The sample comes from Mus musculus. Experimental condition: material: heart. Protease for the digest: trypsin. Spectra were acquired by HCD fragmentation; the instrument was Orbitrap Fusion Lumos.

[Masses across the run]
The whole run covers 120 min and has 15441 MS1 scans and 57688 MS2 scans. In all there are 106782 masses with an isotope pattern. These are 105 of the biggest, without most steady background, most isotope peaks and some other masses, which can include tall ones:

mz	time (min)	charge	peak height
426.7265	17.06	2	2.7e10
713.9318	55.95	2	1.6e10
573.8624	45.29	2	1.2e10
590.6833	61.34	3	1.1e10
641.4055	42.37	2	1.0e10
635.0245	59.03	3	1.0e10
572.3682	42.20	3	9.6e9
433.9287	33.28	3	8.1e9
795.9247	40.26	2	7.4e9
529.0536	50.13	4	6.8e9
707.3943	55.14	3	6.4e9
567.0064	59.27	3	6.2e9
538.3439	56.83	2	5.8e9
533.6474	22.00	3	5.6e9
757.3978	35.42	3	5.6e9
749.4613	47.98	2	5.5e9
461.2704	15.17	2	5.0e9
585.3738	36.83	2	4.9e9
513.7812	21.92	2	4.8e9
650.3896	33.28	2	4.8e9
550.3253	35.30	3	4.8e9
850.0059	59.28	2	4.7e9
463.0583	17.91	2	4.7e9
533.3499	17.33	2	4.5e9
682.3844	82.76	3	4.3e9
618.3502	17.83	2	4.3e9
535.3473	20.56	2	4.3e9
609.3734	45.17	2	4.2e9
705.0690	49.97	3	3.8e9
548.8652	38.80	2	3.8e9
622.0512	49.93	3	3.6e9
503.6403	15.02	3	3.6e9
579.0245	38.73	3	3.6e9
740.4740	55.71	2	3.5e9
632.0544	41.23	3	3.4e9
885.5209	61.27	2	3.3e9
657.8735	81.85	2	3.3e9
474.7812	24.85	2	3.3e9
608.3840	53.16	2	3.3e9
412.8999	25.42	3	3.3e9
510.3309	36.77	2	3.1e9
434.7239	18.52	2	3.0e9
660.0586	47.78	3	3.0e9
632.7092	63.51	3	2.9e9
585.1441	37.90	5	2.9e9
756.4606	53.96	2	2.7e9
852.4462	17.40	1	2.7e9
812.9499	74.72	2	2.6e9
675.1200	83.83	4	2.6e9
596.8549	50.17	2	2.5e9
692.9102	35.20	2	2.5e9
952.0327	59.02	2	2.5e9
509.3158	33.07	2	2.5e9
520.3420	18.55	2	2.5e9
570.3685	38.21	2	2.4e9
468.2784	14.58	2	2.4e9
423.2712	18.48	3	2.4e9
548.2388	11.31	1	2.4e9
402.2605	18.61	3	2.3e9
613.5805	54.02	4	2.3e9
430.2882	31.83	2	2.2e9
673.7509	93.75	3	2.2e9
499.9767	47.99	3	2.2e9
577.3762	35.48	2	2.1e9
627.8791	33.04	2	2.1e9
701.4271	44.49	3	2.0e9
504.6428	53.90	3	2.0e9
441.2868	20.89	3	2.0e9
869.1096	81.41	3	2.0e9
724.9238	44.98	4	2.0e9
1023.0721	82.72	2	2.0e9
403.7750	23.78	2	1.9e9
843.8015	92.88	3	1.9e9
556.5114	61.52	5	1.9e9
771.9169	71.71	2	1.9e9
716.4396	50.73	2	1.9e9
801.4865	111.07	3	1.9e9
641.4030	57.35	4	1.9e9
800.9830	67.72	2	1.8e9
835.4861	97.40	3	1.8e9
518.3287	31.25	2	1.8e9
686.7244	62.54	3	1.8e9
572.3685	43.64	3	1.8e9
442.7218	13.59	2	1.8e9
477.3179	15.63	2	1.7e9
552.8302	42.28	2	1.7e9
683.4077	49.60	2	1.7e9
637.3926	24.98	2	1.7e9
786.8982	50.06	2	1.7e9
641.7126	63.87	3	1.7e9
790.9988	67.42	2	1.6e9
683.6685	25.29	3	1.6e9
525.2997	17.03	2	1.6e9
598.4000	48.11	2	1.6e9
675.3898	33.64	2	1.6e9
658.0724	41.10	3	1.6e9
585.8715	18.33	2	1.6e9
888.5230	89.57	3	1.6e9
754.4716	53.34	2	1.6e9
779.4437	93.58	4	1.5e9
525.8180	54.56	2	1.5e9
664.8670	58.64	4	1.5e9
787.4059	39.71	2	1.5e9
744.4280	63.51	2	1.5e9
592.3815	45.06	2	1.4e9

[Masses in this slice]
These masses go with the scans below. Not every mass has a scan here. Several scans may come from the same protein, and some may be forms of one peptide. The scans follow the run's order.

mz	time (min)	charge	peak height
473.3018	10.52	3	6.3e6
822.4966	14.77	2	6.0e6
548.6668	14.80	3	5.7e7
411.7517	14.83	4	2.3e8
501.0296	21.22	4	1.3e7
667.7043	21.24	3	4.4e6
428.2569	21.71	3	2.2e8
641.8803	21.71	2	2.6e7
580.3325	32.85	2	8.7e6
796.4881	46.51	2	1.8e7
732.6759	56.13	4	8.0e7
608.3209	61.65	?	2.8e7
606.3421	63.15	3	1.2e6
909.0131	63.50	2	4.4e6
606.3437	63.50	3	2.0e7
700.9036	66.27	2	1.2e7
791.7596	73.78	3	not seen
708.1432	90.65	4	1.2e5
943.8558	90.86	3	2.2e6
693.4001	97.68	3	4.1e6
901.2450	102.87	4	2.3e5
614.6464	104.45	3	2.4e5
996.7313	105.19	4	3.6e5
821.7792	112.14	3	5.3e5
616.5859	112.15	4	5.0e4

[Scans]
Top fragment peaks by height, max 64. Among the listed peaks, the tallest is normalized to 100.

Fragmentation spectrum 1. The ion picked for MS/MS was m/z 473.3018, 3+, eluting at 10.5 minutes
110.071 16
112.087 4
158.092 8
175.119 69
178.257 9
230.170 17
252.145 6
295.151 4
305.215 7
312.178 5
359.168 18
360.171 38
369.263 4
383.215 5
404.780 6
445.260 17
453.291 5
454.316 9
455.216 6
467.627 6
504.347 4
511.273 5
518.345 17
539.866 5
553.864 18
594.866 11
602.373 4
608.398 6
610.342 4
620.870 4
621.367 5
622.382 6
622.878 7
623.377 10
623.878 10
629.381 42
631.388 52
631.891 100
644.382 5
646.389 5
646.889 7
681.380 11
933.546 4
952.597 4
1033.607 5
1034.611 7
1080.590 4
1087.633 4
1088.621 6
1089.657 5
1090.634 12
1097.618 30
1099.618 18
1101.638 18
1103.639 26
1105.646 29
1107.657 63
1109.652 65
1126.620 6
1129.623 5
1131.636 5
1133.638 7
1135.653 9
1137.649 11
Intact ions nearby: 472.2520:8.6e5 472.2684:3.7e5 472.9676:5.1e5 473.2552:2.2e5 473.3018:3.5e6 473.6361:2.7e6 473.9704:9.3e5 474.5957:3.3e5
Ions assigned: 175.119 is y1 | 312.178 is y2 | 383.215 is y3 | 511.273 is y4 | 610.342 is y5 | 681.380 is y6 | 369.263 is b1^2+ | 404.780 is b2^2+ | 454.316 is b3^2+ | 518.345 is b4^2+ | 553.864 is b5^2+ | 158.092 is y1-17 | 295.151 is y2-17 | 467.627 is precursor-17^3+ | 110.071 is immonium H | 112.087 is immonium R-17 | 305.215 is whole tag
Assignment: (+304.21)-K(+304.21)AVQAHR
Estimated confidence: firm, 99%
Competing matches: nothing close

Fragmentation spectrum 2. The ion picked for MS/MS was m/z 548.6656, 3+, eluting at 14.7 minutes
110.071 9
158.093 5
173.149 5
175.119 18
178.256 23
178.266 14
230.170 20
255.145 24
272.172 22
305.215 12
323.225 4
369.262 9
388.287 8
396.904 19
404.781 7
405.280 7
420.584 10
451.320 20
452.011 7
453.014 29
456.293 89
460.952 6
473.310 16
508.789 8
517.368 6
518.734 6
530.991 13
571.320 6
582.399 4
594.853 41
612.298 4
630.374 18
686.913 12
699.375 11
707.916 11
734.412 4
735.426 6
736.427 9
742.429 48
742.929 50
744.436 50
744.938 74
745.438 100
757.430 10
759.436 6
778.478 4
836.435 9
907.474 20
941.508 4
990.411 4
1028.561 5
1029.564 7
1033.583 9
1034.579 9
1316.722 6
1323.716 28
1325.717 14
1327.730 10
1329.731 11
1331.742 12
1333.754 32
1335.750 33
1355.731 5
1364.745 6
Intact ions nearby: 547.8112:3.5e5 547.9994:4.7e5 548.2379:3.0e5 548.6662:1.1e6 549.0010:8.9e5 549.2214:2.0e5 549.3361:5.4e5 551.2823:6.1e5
Ions assigned: 175.119 is y1 | 272.172 is y2 | 456.293 is y4 | 571.320 is y5 | 699.375 is y6 | 836.435 is y7 | 907.474 is y8 | 369.262 is b1^2+ | 404.781 is b2^2+ | 473.310 is b3^2+ | 594.853 is b5^2+ | 630.374 is b6^2+ | 686.913 is b7^2+ | 158.093 is y1-17 | 255.145 is y2-17 | 110.071 is immonium H | 305.215 is whole tag
Assignment: (+304.21)-K(+304.21)AHQDALPR
Estimated confidence: firm, 99%
Competing matches: nothing close

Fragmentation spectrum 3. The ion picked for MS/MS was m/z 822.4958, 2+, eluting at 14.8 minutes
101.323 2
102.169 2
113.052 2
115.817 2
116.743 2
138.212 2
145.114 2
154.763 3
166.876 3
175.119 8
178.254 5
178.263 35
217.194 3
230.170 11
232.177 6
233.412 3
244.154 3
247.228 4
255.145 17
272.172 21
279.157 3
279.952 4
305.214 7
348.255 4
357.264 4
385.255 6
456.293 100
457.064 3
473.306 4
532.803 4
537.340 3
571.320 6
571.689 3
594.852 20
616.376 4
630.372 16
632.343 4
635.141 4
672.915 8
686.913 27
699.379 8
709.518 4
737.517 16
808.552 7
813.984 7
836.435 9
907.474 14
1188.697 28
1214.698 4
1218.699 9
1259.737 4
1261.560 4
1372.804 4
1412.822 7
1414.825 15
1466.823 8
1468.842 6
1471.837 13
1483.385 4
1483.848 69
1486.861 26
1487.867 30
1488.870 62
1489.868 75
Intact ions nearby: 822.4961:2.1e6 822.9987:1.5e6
The same neutral mass as scan 2, at another charge and at about the same time. The peaks in common include scan 2's b7^2+, y1, y2, y4, y5, y6, y7 and y8.
Ions assigned: 175.119 is y1 | 272.172 is y2 | 385.255 is y3 | 456.293 is y4 | 571.320 is y5 | 699.379 is y6 | 836.435 is y7 | 907.474 is y8 | 737.517 is b1 | 808.552 is b2 | 537.340 is b4^2+ | 1188.697 is b5 | 594.852 is b5^2+ | 1259.737 is b6 | 630.372 is b6^2+ | 686.913 is b7^2+ | 255.145 is y2-17 | 709.518 is a1 | 813.984 is precursor-17^2+ | 305.214 is whole tag
Assignment: (+304.21)-K(+304.21)AHQDALPR
Estimated confidence: firm, 99%
Competing matches: nothing close

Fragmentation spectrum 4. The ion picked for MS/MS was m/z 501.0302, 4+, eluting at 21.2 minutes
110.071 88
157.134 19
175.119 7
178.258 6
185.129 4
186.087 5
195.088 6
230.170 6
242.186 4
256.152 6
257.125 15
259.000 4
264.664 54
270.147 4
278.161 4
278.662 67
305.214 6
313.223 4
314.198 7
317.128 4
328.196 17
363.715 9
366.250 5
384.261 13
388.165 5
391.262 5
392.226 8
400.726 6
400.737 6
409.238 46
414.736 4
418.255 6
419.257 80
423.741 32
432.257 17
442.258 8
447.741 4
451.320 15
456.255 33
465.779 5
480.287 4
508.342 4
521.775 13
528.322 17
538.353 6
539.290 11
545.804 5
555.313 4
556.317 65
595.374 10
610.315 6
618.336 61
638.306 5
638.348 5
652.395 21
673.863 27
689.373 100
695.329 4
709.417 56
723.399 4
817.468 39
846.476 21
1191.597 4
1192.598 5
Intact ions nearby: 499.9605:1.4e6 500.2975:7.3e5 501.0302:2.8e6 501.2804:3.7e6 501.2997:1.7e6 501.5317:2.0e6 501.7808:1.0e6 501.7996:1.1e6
Ions assigned: 451.320 is y1 | 538.353 is y2 | 595.374 is y3 | 652.395 is y4 | 709.417 is y5 | 846.476 is y6 | 423.741 is y6^2+ | 480.287 is y7^2+ | 545.804 is y8^2+ | 638.348 is y10^2+ | 673.863 is y11^2+ | 723.399 is y12^2+ | 419.257 is b1 | 556.317 is b2 | 278.662 is b2^2+ | 328.196 is b3^2+ | 363.715 is b4^2+ | 392.226 is b5^2+ | 456.255 is b6^2+ | 521.775 is b7^2+ | 414.736 is y6-18^2+ | 539.290 is b2-17 | 270.147 is b2-17^2+ | 447.741 is b6-17^2+ | 391.262 is a1 | 528.322 is a2 | 186.087 is internal-GQ | 195.088 is internal-HG | 257.125 is internal-AGQ | 317.128 is internal-GQM | 388.165 is internal-AGQM | 110.071 is immonium H | 305.214 is whole tag
Assignment: (+304.21)-NHVAGQMLHGGGSK(+304.21)
Estimated confidence: firm, 99%
Competing matches: nothing close

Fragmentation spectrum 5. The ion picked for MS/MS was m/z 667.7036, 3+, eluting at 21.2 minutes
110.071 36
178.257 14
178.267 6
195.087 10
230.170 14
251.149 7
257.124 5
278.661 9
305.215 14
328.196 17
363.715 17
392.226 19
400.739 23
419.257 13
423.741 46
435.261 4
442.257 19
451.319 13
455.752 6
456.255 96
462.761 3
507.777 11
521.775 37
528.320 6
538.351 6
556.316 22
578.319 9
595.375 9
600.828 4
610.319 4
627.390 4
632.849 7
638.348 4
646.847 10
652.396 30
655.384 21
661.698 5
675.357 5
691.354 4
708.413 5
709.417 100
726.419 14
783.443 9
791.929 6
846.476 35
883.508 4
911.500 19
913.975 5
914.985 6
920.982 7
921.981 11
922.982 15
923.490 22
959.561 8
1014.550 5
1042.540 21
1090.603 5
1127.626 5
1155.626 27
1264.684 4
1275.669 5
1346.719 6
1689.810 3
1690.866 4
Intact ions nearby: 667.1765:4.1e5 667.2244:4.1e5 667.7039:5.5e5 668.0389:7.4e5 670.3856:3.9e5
Same neutral mass as scan 4, in a different charge state and at about the same time. The peaks in common include that scan's y1, y2, y3, y4, y5, y6, y6^2+ and y10^2+.
Ions assigned: 451.319 is y1 | 538.351 is y2 | 595.375 is y3 | 652.396 is y4 | 709.417 is y5 | 846.476 is y6 | 423.741 is y6^2+ | 959.561 is y7 | 1090.603 is y8 | 1275.669 is y10 | 638.348 is y10^2+ | 1346.719 is y11 | 791.929 is y13^2+ | 419.257 is b1 | 556.316 is b2 | 278.661 is b2^2+ | 655.384 is b3 | 328.196 is b3^2+ | 726.419 is b4 | 363.715 is b4^2+ | 783.443 is b5 | 392.226 is b5^2+ | 911.500 is b6 | 456.255 is b6^2+ | 1042.540 is b7 | 521.775 is b7^2+ | 1155.626 is b8 | 578.319 is b8^2+ | 646.847 is b9^2+ | 675.357 is b10^2+ | 600.828 is y9-18^2+ | 708.413 is b4-18 | 528.320 is a2 | 627.390 is a3 | 883.508 is a6 | 1014.550 is a7 | 1127.626 is a8 | 661.698 is precursor-18^3+ | 195.087 is internal-HG | 251.149 is internal-LH | 257.124 is internal-AGQ | 110.071 is immonium H | 305.215 is whole tag
Assignment: (+304.21)-NHVAGQMLHGGGSK(+304.21)
Estimated confidence: firm, 99%
Competing matches: nothing close

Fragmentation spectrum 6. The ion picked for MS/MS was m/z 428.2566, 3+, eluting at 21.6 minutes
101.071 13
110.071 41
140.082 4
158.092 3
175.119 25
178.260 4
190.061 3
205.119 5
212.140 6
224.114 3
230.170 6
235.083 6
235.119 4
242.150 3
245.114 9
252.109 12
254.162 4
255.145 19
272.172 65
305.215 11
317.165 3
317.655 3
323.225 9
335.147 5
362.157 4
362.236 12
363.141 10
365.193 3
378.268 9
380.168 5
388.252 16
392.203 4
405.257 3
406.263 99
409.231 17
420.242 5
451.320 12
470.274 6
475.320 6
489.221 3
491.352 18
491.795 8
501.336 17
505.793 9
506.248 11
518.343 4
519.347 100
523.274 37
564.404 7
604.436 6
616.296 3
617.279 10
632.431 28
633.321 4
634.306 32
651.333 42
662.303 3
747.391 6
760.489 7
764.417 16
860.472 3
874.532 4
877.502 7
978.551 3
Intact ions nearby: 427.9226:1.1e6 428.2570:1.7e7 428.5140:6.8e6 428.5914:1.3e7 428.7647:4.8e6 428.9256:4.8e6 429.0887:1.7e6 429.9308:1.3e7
Ions assigned: 175.119 is y1 | 272.172 is y2 | 409.231 is y3 | 205.119 is y3^2+ | 523.274 is y4 | 651.333 is y5 | 764.417 is y6 | 877.502 is y7 | 406.263 is b1 | 519.347 is b2 | 632.431 is b3 | 760.489 is b4 | 874.532 is b5 | 158.092 is y1-17 | 254.162 is y2-18 | 255.145 is y2-17 | 392.203 is y3-17 | 506.248 is y4-17 | 634.306 is y5-17 | 317.655 is y5-17^2+ | 747.391 is y6-17 | 860.472 is y7-17 | 501.336 is b2-18 | 378.268 is a1 | 491.352 is a2 | 604.436 is a3 | 224.114 is internal-NH-28 | 235.119 is internal-HP | 242.150 is internal-LQ | 252.109 is internal-NH | 380.168 is internal-QNH | 101.071 is immonium Q | 110.071 is immonium H | 305.215 is whole tag
Assignment: (+304.21)-TLLQNHPR
Estimated confidence: firm, 99%
Competing matches: nothing close

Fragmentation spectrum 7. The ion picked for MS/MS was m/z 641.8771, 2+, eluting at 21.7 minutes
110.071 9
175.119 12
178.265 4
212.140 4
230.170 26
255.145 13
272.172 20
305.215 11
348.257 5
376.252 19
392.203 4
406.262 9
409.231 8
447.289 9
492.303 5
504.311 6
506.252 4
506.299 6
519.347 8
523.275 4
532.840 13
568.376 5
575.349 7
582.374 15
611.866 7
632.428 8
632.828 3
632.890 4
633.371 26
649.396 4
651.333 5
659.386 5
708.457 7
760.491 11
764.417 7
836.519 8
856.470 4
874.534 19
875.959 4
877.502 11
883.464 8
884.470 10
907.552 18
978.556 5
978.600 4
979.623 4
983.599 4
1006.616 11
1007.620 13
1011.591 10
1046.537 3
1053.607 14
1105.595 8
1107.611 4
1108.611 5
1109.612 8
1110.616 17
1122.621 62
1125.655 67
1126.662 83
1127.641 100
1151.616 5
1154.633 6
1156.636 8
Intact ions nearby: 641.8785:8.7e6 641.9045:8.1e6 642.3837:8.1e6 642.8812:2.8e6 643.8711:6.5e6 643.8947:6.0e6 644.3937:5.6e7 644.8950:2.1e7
Same neutral mass as scan 6, at another charge and at about the same time. Shared peaks include scan 6's b5, y1, y2, y3, y4, y5, y6 and y7.
Ions assigned: 175.119 is y1 | 272.172 is y2 | 409.231 is y3 | 523.275 is y4 | 651.333 is y5 | 764.417 is y6 | 877.502 is y7 | 406.262 is b1 | 519.347 is b2 | 632.428 is b3 | 760.491 is b4 | 874.534 is b5 | 1011.591 is b6 | 506.299 is b6^2+ | 255.145 is y2-17 | 392.203 is y3-17 | 506.252 is y4-17 | 983.599 is a6 | 633.371 is precursor-17^2+ | 110.071 is immonium H | 305.215 is whole tag
Assignment: (+304.21)-TLLQNHPR
Estimated confidence: good, 90%
Competing matches: nothing close

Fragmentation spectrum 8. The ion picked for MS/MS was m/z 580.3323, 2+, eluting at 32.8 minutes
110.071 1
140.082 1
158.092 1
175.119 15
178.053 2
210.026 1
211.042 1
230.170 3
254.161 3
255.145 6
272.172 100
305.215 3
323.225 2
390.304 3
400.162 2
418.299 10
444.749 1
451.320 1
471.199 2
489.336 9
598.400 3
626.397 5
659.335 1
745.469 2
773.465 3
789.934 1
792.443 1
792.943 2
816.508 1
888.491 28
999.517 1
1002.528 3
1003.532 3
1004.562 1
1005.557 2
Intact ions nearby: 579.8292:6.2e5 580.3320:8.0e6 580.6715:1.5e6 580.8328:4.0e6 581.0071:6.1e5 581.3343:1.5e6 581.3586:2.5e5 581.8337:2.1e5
Ions assigned: 175.119 is y1 | 272.172 is y2 | 418.299 is b1 | 489.336 is b2 | 626.397 is b3 | 773.465 is b4 | 888.491 is b5 | 444.749 is b5^2+ | 158.092 is y1-17 | 254.161 is y2-18 | 255.145 is y2-17 | 390.304 is a1 | 598.400 is a3 | 745.469 is a4 | 400.162 is internal-HFD | 471.199 is internal-AHFD | 110.071 is immonium H | 305.215 is whole tag
Assignment: (+304.21)-LAHFDPR
Estimated confidence: firm, 98%
Competing matches: nothing close

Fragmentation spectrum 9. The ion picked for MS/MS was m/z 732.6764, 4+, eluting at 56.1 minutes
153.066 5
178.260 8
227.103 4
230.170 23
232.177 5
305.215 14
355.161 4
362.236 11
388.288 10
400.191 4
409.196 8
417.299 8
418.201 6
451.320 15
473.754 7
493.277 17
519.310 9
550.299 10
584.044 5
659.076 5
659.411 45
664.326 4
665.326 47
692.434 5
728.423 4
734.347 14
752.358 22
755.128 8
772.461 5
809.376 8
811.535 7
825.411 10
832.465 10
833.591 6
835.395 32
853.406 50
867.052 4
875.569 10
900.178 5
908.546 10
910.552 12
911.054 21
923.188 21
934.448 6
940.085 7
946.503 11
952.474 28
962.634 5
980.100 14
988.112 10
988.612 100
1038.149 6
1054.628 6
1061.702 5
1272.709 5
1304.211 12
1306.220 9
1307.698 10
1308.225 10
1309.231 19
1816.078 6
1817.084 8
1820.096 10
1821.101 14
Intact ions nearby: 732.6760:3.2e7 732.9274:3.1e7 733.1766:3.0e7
Ions assigned: 451.320 is y1 | 833.591 is y4 | 417.299 is y4^2+ | 962.634 is y5 | 1061.702 is y6 | 811.535 is y8^2+ | 875.569 is y9^2+ | 584.044 is y9^3+ | 940.085 is y10^2+ | 988.612 is y11^2+ | 659.411 is y11^3+ | 1038.149 is y12^2+ | 692.434 is y12^3+ | 755.128 is y14^3+ | 362.236 is b1 | 493.277 is b2 | 550.299 is b3 | 665.326 is b4 | 752.358 is b5 | 853.406 is b6 | 952.474 is b7 | 867.052 is y9-17^2+ | 980.100 is y11-17^2+ | 734.347 is b5-18 | 835.395 is b6-18 | 825.411 is a6 | 728.423 is precursor-17^4+ | 227.103 is internal-PE | 355.161 is internal-PEQ | 305.215 is whole tag
Assignment: (+304.21)-GMGDSTVPEQQK(+304.21)VELLRK(+304.21)
Estimated confidence: firm, 99%
Competing matches: nothing close

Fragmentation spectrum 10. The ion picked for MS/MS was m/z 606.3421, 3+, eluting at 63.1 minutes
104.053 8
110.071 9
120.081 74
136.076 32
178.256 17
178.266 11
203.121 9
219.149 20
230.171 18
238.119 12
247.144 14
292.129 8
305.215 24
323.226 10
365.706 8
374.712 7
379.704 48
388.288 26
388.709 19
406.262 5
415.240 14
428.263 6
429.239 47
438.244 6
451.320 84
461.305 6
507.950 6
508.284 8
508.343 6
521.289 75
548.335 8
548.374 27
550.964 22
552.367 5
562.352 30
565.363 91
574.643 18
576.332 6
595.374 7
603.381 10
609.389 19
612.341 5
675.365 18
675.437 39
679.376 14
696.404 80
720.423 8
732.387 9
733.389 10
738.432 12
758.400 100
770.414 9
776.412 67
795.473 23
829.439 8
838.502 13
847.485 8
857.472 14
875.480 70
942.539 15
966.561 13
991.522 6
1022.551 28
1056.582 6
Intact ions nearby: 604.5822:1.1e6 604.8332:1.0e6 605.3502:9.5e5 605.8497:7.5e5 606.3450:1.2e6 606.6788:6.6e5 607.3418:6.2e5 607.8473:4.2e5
Ions assigned: 451.320 is y1 | 565.363 is y2 | 696.404 is y3 | 795.473 is y4 | 942.539 is y5 | 406.262 is b1 | 521.289 is b2 | 675.365 is b4 | 776.412 is b5 | 875.480 is b6 | 1022.551 is b7 | 548.335 is y2-17 | 679.376 is y3-17 | 758.400 is b5-18 | 857.472 is b6-18 | 847.485 is a6 | 219.149 is internal-VF-28 | 247.144 is internal-VF | 104.053 is immonium M | 120.081 is immonium F | 305.215 is whole tag
Assignment: (+304.21)-TDPGTVFVMNK(+304.21)
Estimated confidence: firm, 99%
Competing matches: nothing close

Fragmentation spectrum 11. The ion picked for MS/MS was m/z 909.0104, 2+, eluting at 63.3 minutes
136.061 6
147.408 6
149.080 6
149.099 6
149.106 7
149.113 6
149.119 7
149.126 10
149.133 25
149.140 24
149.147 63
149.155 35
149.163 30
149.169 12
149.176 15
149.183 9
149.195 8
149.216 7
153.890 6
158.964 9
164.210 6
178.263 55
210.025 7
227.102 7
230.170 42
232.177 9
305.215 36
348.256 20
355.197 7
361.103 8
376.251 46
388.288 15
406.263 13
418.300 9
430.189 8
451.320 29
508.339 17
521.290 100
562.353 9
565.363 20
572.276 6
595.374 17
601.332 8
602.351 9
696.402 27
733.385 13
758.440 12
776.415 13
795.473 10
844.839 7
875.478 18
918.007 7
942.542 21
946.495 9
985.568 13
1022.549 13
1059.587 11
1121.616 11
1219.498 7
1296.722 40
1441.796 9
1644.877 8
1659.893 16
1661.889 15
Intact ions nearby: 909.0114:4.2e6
The same neutral mass as scan 10, in a different charge state and at about the same time. Shared peaks include that scan's b5, b6, b7, y1, y2, y3, y4 and y5.
Ions assigned: 451.320 is y1 | 565.363 is y2 | 696.402 is y3 | 795.473 is y4 | 942.542 is y5 | 1296.722 is y9 | 406.263 is b1 | 521.290 is b2 | 776.415 is b5 | 875.478 is b6 | 1022.549 is b7 | 1121.616 is b8 | 355.197 is internal-PGTV | 601.332 is internal-PGTVFV | 305.215 is whole tag
Assignment: (+304.21)-TDPGTVFVMNK(+304.21)
Estimated confidence: firm, 99%
Competing matches: nothing close

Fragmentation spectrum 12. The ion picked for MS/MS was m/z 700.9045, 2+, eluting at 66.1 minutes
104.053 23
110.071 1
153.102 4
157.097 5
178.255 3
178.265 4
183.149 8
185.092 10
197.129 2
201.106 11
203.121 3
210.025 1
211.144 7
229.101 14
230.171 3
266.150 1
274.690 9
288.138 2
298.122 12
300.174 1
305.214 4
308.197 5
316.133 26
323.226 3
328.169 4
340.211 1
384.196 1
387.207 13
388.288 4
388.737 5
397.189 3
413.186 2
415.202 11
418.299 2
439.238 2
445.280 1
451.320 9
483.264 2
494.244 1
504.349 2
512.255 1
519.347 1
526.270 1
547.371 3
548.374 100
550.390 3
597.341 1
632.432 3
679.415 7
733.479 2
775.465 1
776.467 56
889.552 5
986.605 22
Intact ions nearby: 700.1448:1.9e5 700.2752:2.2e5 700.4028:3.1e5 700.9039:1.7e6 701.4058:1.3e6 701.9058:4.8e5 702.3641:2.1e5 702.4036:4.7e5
Ions assigned: 451.320 is y1 | 548.374 is y2 | 679.415 is y3 | 776.467 is y4 | 889.552 is y5 | 445.280 is y5^2+ | 986.605 is y6 | 185.092 is b2 | 316.133 is b3 | 415.202 is b4 | 512.255 is b5 | 298.122 is b3-18 | 397.189 is b4-18 | 494.244 is b5-18 | 157.097 is a2 | 288.138 is a3 | 387.207 is a4 | 183.149 is internal-PL-28 | 197.129 is internal-VP | 201.106 is internal-PM-28 | 211.144 is internal-PL | 229.101 is internal-PM | 308.197 is internal-PLP | 328.169 is internal-PMV | 439.238 is internal-PLPM | 104.053 is immonium M | 305.214 is whole tag
Assignment: SPMVPLPMPK(+304.21)
Estimated confidence: firm, 99%
Competing matches: nothing close

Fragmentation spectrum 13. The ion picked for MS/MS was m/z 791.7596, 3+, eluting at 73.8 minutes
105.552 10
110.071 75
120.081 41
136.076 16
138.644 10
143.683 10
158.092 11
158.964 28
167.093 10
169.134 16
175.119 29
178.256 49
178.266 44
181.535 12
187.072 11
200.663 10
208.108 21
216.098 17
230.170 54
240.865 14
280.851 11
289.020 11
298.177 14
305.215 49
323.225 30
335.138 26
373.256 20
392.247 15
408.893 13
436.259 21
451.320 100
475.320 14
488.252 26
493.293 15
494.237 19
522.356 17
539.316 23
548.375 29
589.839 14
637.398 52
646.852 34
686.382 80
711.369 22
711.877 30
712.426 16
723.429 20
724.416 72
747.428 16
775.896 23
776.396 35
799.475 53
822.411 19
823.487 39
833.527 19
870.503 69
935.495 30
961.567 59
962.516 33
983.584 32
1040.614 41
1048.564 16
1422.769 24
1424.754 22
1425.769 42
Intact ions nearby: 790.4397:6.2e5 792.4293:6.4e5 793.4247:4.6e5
Ions assigned: 451.320 is y1 | 724.416 is y4 | 823.487 is y5 | 392.247 is b1 | 539.316 is b2 | 686.382 is b3 | 799.475 is b4 | 870.503 is b5 | 983.584 is b6 | 1040.614 is b7 | 646.852 is b9^2+ | 711.369 is b10^2+ | 775.896 is b11^2+ | 935.495 is y6-17 | 187.072 is internal-GE | 110.071 is immonium H | 120.081 is immonium F | 305.215 is whole tag | 711.877 is b10^2+ isotope | 776.396 is b11^2+ isotope
Assignment: (+304.21)-SFFIALGHDEEVSGEK(+304.21)
Estimated confidence: firm, 99%
Competing matches: nothing close

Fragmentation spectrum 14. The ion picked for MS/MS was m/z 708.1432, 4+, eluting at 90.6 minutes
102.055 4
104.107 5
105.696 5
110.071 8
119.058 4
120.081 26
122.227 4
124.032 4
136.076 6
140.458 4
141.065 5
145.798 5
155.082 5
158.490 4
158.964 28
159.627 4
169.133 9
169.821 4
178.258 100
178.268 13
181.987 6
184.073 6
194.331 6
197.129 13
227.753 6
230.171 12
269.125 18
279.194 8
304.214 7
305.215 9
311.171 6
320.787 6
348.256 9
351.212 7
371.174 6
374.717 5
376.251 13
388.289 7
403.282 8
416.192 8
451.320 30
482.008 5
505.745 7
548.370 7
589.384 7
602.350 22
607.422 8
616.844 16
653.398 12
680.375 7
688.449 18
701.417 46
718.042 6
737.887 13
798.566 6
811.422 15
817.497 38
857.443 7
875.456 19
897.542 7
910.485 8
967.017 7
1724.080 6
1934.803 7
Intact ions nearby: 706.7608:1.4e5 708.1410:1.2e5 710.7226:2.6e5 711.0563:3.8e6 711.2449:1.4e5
Ions assigned: 607.422 is y2 | 304.214 is y2^2+ | 967.017 is y14^2+ | 376.251 is b1 | 602.350 is b3 | 701.417 is b4 | 897.542 is b6 | 348.256 is a1 | 102.055 is immonium E | 120.081 is immonium F | 136.076 is immonium Y | 305.215 is whole tag
Assignment: (+304.21)-APEVPVIAGAFC(+57.02)YDVTLDK(+304.21)R
Estimated confidence: good, 90%
Competing matches: nothing close

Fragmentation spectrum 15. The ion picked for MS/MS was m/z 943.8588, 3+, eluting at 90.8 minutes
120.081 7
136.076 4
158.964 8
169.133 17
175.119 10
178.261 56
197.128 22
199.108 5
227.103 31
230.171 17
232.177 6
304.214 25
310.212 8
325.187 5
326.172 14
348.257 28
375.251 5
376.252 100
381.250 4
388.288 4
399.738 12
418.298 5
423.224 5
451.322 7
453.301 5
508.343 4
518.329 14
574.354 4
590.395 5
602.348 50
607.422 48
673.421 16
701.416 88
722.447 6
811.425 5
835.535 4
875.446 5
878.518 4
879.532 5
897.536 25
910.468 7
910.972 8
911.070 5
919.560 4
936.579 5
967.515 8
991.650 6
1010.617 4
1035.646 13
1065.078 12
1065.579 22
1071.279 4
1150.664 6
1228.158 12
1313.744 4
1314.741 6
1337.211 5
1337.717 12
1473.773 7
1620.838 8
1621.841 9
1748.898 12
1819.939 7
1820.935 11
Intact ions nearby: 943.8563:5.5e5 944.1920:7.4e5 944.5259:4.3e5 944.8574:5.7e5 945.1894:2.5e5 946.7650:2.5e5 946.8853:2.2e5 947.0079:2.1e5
The same neutral mass as scan 14, at another charge and at about the same time. Recurring here: scan 14's b1, b3, b4, b6, y2 and y2^2+.
Ions assigned: 175.119 is y1 | 607.422 is y2 | 304.214 is y2^2+ | 722.447 is y3 | 835.535 is y4 | 936.579 is y5 | 1035.646 is y6 | 518.329 is y6^2+ | 1150.664 is y7 | 1313.744 is y8 | 1473.773 is y9 | 1620.838 is y10 | 1748.898 is y12 | 1819.939 is y13 | 910.468 is y13^2+ | 1065.078 is y16^2+ | 376.252 is b1 | 602.348 is b3 | 701.416 is b4 | 897.536 is b6 | 1010.617 is b7 | 590.395 is y2-17 | 919.560 is y5-17 | 879.532 is b6-18 | 348.257 is a1 | 574.354 is a3 | 673.421 is a4 | 169.133 is internal-VP-28 | 197.128 is internal-VP | 199.108 is internal-PE-28 | 227.103 is internal-PE | 310.212 is internal-PVI | 326.172 is internal-PEV | 381.250 is internal-PVIA | 423.224 is internal-PEVP | 120.081 is immonium F | 136.076 is immonium Y | 910.972 is y13^2+ isotope | 1065.579 is y16^2+ isotope | 1314.741 is y8 isotope | 1621.841 is y10 isotope | 1820.935 is y13 isotope
Assignment: (+304.21)-APEVPVIAGAFC(+57.02)YDVTLDK(+304.21)R
Estimated confidence: firm, 99%
Competing matches: nothing close

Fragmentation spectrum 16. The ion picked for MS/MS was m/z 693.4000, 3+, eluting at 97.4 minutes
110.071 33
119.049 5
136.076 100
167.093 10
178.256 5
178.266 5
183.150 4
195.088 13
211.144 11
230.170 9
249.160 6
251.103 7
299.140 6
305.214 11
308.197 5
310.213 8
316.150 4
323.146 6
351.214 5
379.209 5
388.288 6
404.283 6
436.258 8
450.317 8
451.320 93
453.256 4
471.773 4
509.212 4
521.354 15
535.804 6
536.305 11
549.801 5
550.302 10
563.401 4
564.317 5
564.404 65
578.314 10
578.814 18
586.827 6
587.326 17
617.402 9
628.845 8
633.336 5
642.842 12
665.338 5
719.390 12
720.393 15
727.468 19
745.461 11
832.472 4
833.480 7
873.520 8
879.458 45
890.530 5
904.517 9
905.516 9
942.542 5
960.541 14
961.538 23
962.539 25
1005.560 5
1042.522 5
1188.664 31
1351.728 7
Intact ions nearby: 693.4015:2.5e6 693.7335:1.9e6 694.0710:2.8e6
Ions assigned: 451.320 is y1 | 564.404 is y2 | 727.468 is y3 | 890.530 is y4 | 1005.560 is y5 | 211.144 is b2 | 310.213 is b3 | 617.402 is b6 | 745.461 is b7 | 873.520 is b8 | 1188.664 is b11 | 1351.728 is b12 | 942.542 is b9-18 | 183.150 is a2 | 308.197 is internal-PPL | 316.150 is internal-SLD | 436.258 is internal-PPLQ | 564.317 is internal-PPLQQ | 136.076 is immonium Y | 305.214 is whole tag
Assignment: LPVPPLQQSLDYYLK(+304.21)
Estimated confidence: firm, 99%
Competing matches: nothing close

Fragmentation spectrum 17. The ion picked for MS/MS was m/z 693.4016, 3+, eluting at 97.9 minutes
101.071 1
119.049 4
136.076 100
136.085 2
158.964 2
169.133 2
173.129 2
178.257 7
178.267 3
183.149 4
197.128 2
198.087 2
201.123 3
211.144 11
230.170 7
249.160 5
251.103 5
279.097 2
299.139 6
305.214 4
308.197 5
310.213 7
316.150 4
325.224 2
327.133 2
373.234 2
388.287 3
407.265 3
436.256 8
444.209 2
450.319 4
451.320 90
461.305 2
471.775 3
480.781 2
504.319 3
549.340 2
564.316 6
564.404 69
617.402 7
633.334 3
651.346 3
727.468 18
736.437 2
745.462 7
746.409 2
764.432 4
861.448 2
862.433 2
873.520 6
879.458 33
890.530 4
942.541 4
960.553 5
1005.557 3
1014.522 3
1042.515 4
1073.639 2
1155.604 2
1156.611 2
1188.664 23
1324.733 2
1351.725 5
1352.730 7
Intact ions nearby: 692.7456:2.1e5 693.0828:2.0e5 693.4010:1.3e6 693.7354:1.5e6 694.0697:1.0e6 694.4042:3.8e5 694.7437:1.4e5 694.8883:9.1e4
The same precursor as scan 16. The peaks in common include that scan's b8, b11, b12, y1, y2, y3, y4 and y5.
Ions assigned: 451.320 is y1 | 564.404 is y2 | 727.468 is y3 | 890.530 is y4 | 1005.557 is y5 | 211.144 is b2 | 310.213 is b3 | 407.265 is b4 | 504.319 is b5 | 617.402 is b6 | 745.462 is b7 | 873.520 is b8 | 960.553 is b9 | 1073.639 is b10 | 1188.664 is b11 | 1351.725 is b12 | 942.541 is b9-18 | 183.149 is a2 | 169.133 is internal-PV-28 | 173.129 is internal-SL-28 | 197.128 is internal-PV | 201.123 is internal-SL | 251.103 is internal-DY-28 | 279.097 is internal-DY | 299.139 is internal-YY-28 | 308.197 is internal-PPL | 316.150 is internal-SLD | 327.133 is internal-YY | 436.256 is internal-PPLQ | 444.209 is internal-QSLD | 564.316 is internal-PPLQQ | 651.346 is internal-PPLQQS | 101.071 is immonium Q | 136.076 is immonium Y | 305.214 is whole tag | 1352.730 is b12 isotope
Assignment: LPVPPLQQSLDYYLK(+304.21)
Estimated confidence: firm, 98%
Competing matches: nothing close

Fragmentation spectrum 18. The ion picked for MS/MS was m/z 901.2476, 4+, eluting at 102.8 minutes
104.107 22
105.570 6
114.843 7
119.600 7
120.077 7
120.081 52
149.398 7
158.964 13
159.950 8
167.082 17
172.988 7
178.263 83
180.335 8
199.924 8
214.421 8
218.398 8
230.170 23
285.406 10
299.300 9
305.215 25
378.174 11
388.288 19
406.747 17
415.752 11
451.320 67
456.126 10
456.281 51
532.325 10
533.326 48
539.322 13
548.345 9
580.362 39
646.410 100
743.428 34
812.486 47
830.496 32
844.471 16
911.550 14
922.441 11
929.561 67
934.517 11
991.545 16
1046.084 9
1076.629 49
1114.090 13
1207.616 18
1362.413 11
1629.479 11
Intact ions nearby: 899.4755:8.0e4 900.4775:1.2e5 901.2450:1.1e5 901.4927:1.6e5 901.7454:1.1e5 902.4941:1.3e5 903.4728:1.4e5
Ions assigned: 451.320 is y1 | 580.362 is y2 | 743.428 is y3 | 844.471 is y4 | 991.545 is y5 | 934.517 is y10^2+ | 1114.090 is y14^2+ | 533.326 is b2 | 646.410 is b3 | 830.496 is b5 | 929.561 is b6 | 1076.629 is b7 | 812.486 is b5-18 | 911.550 is b6-18 | 120.081 is immonium F | 305.215 is whole tag
Assignment: (+304.21)-IDIPSVFIGESSANSLK(+304.21)DEFTYEK(+304.21)
Estimated confidence: firm, 99%
Competing matches: nothing close

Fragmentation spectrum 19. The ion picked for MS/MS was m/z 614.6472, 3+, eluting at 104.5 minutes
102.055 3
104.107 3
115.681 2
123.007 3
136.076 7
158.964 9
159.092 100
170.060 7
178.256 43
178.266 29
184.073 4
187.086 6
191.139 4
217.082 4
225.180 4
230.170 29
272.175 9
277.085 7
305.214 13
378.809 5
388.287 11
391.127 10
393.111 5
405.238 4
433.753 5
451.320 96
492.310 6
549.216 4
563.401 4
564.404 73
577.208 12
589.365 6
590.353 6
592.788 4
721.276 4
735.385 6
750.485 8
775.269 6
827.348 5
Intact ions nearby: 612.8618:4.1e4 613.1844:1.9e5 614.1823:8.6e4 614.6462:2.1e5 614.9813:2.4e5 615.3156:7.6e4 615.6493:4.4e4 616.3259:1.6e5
Ions assigned: 451.320 is y1 | 564.404 is y2 | 750.485 is y3 | 277.085 is b2 | 391.127 is b3 | 577.208 is b4 | 549.216 is a4 | 217.082 is internal-SE | 102.055 is immonium E | 159.092 is immonium W | 305.214 is whole tag
Assignment: M(+15.99)ENWLSEWWLK(+304.21)
Estimated confidence: firm, 99%
Competing matches: nothing close

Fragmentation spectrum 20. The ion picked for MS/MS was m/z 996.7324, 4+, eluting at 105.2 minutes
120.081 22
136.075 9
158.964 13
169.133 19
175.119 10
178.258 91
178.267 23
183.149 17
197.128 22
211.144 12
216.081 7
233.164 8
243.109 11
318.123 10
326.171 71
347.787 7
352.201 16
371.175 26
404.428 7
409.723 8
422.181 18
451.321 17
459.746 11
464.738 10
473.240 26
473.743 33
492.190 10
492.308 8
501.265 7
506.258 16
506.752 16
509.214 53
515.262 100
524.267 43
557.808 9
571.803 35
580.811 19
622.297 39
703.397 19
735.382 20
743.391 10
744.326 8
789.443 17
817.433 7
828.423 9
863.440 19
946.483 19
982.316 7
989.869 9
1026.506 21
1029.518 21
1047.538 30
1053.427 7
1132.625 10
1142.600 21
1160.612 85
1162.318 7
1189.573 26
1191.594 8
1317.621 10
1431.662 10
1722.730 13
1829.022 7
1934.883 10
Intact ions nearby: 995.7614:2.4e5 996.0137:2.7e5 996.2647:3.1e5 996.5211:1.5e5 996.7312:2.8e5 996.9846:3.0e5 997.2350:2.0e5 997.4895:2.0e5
Ions assigned: 175.119 is y1 | 422.181 is y3 | 509.214 is y4 | 622.297 is y5 | 735.382 is y6 | 863.440 is y7 | 1026.506 is y8 | 1189.573 is y9 | 1317.621 is y10 | 1431.662 is y11 | 1722.730 is y13 | 318.123 is y2-17 | 492.190 is y4-17 | 703.397 is b4-64 | 817.433 is b5-64 | 946.483 is b6-64 | 1160.612 is b8-64 | 243.109 is internal-GGQ | 326.171 is internal-PVE | 371.175 is internal-PLC(+57.02) | 473.240 is internal-PVEF | 120.081 is immonium F | 136.075 is immonium Y
Assignment: (+304.21)-SM(+15.99)IDNETLPVEFLGGQPLC(+57.02)MNQYYQILSSC(+57.02)R
Estimated confidence: fair, 65%
Competing matches: (+304.21)-SMIDNETLPVEFLGGQPLC(+57.02)M(+15.99)NQYYQILSSC(+57.02)R (speculative, 25%)
These differ only in where the modification sits.

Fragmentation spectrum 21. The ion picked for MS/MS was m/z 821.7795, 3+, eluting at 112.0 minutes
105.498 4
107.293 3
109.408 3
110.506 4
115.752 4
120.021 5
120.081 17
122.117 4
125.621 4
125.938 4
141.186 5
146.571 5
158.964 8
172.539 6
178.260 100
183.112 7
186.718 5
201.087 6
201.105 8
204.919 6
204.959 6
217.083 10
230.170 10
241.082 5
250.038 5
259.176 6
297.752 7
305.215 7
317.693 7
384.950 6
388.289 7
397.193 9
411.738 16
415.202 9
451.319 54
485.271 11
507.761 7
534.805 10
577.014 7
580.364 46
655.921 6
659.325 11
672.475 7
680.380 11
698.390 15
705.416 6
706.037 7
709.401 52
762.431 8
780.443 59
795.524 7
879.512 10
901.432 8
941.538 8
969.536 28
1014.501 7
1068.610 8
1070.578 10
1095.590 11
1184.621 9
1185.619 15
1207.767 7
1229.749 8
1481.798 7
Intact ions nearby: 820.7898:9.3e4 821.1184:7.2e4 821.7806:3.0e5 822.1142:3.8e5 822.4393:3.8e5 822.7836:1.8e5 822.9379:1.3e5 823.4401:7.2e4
Ions assigned: 451.319 is y1 | 580.364 is y2 | 709.401 is y3 | 780.443 is y4 | 879.512 is y5 | 1095.590 is y7 | 698.390 is b7 | 1070.578 is b11 | 1184.621 is b12 | 762.431 is y4-18 | 680.380 is b7-18 | 415.202 is internal-PMSV | 659.325 is internal-PMSVLM | 305.215 is whole tag
Assignment: LGIPMSVLMGANIASEVAEEK(+304.21)
Estimated confidence: good, 90%
Competing matches: nothing close

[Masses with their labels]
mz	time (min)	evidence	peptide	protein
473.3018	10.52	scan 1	(+304.21)-K(+304.21)AVQAHR	Crat
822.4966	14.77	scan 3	(+304.21)-K(+304.21)AHQDALPR	Crat
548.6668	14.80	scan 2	(+304.21)-K(+304.21)AHQDALPR	Crat
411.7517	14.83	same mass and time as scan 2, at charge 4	(+304.21)-K(+304.21)AHQDALPR	Crat
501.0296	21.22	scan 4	(+304.21)-NHVAGQMLHGGGSK(+304.21)	Crat
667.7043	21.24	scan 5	(+304.21)-NHVAGQMLHGGGSK(+304.21)	Crat
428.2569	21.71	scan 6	(+304.21)-TLLQNHPR	Crat
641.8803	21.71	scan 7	(+304.21)-TLLQNHPR	Crat
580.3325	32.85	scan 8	(+304.21)-LAHFDPR	Gpd1
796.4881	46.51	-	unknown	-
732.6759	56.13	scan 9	(+304.21)-GMGDSTVPEQQK(+304.21)VELLRK(+304.21)	Crat
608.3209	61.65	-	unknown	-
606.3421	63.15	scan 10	(+304.21)-TDPGTVFVMNK(+304.21)	Mrpl39
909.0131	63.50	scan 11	(+304.21)-TDPGTVFVMNK(+304.21)	Mrpl39
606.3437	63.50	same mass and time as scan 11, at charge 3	(+304.21)-TDPGTVFVMNK(+304.21)	Mrpl39
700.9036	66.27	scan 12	SPMVPLPMPK(+304.21)	Crat
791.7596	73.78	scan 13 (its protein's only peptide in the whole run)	(+304.21)-SFFIALGHDEEVSGEK(+304.21)	Pm20d1 (rests on one peptide)
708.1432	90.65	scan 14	(+304.21)-APEVPVIAGAFC(+57.02)YDVTLDK(+304.21)R	Mrpl39
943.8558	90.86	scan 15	(+304.21)-APEVPVIAGAFC(+57.02)YDVTLDK(+304.21)R	Mrpl39
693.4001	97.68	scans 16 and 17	LPVPPLQQSLDYYLK(+304.21)	Crat
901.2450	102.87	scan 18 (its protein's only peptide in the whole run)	(+304.21)-IDIPSVFIGESSANSLK(+304.21)DEFTYEK(+304.21)	Rnf13 (rests on one peptide)
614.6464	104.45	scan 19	M(+15.99)ENWLSEWWLK(+304.21)	Crat
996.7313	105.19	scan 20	(+304.21)-SM(+15.99)IDNETLPVEFLGGQPLC(+57.02)MNQYYQILSSC(+57.02)R (site uncertain)	Crat
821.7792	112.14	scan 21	LGIPMSVLMGANIASEVAEEK(+304.21)	Gpd1
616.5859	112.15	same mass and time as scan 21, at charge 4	LGIPMSVLMGANIASEVAEEK(+304.21)	Gpd1

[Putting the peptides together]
- Scans 1, 2, 3, 4, 5, 6, 7, 9, 12, 16, 17, 19 and 20: 9 peptides of Carnitine O-acetyltransferase (Crat, P47934). These scans cover residues 29-52, 94-104, 151-181, 302-315, 370-379, 481-504 and 616-623 of its 626 residues.
- Scans 8 and 21: 2 peptides of Glycerol-3-phosphate dehydrogenase [NAD(+)], cytoplasmic (Gpd1, P13707). These scans cover residues 29-35 and 140-160 of its 349 residues.
- Scans 10, 11, 14 and 15: 2 peptides of Large ribosomal subunit protein mL39 (Mrpl39, Q9JKF7). These scans cover residues 70-80 and 166-185 of its 336 residues.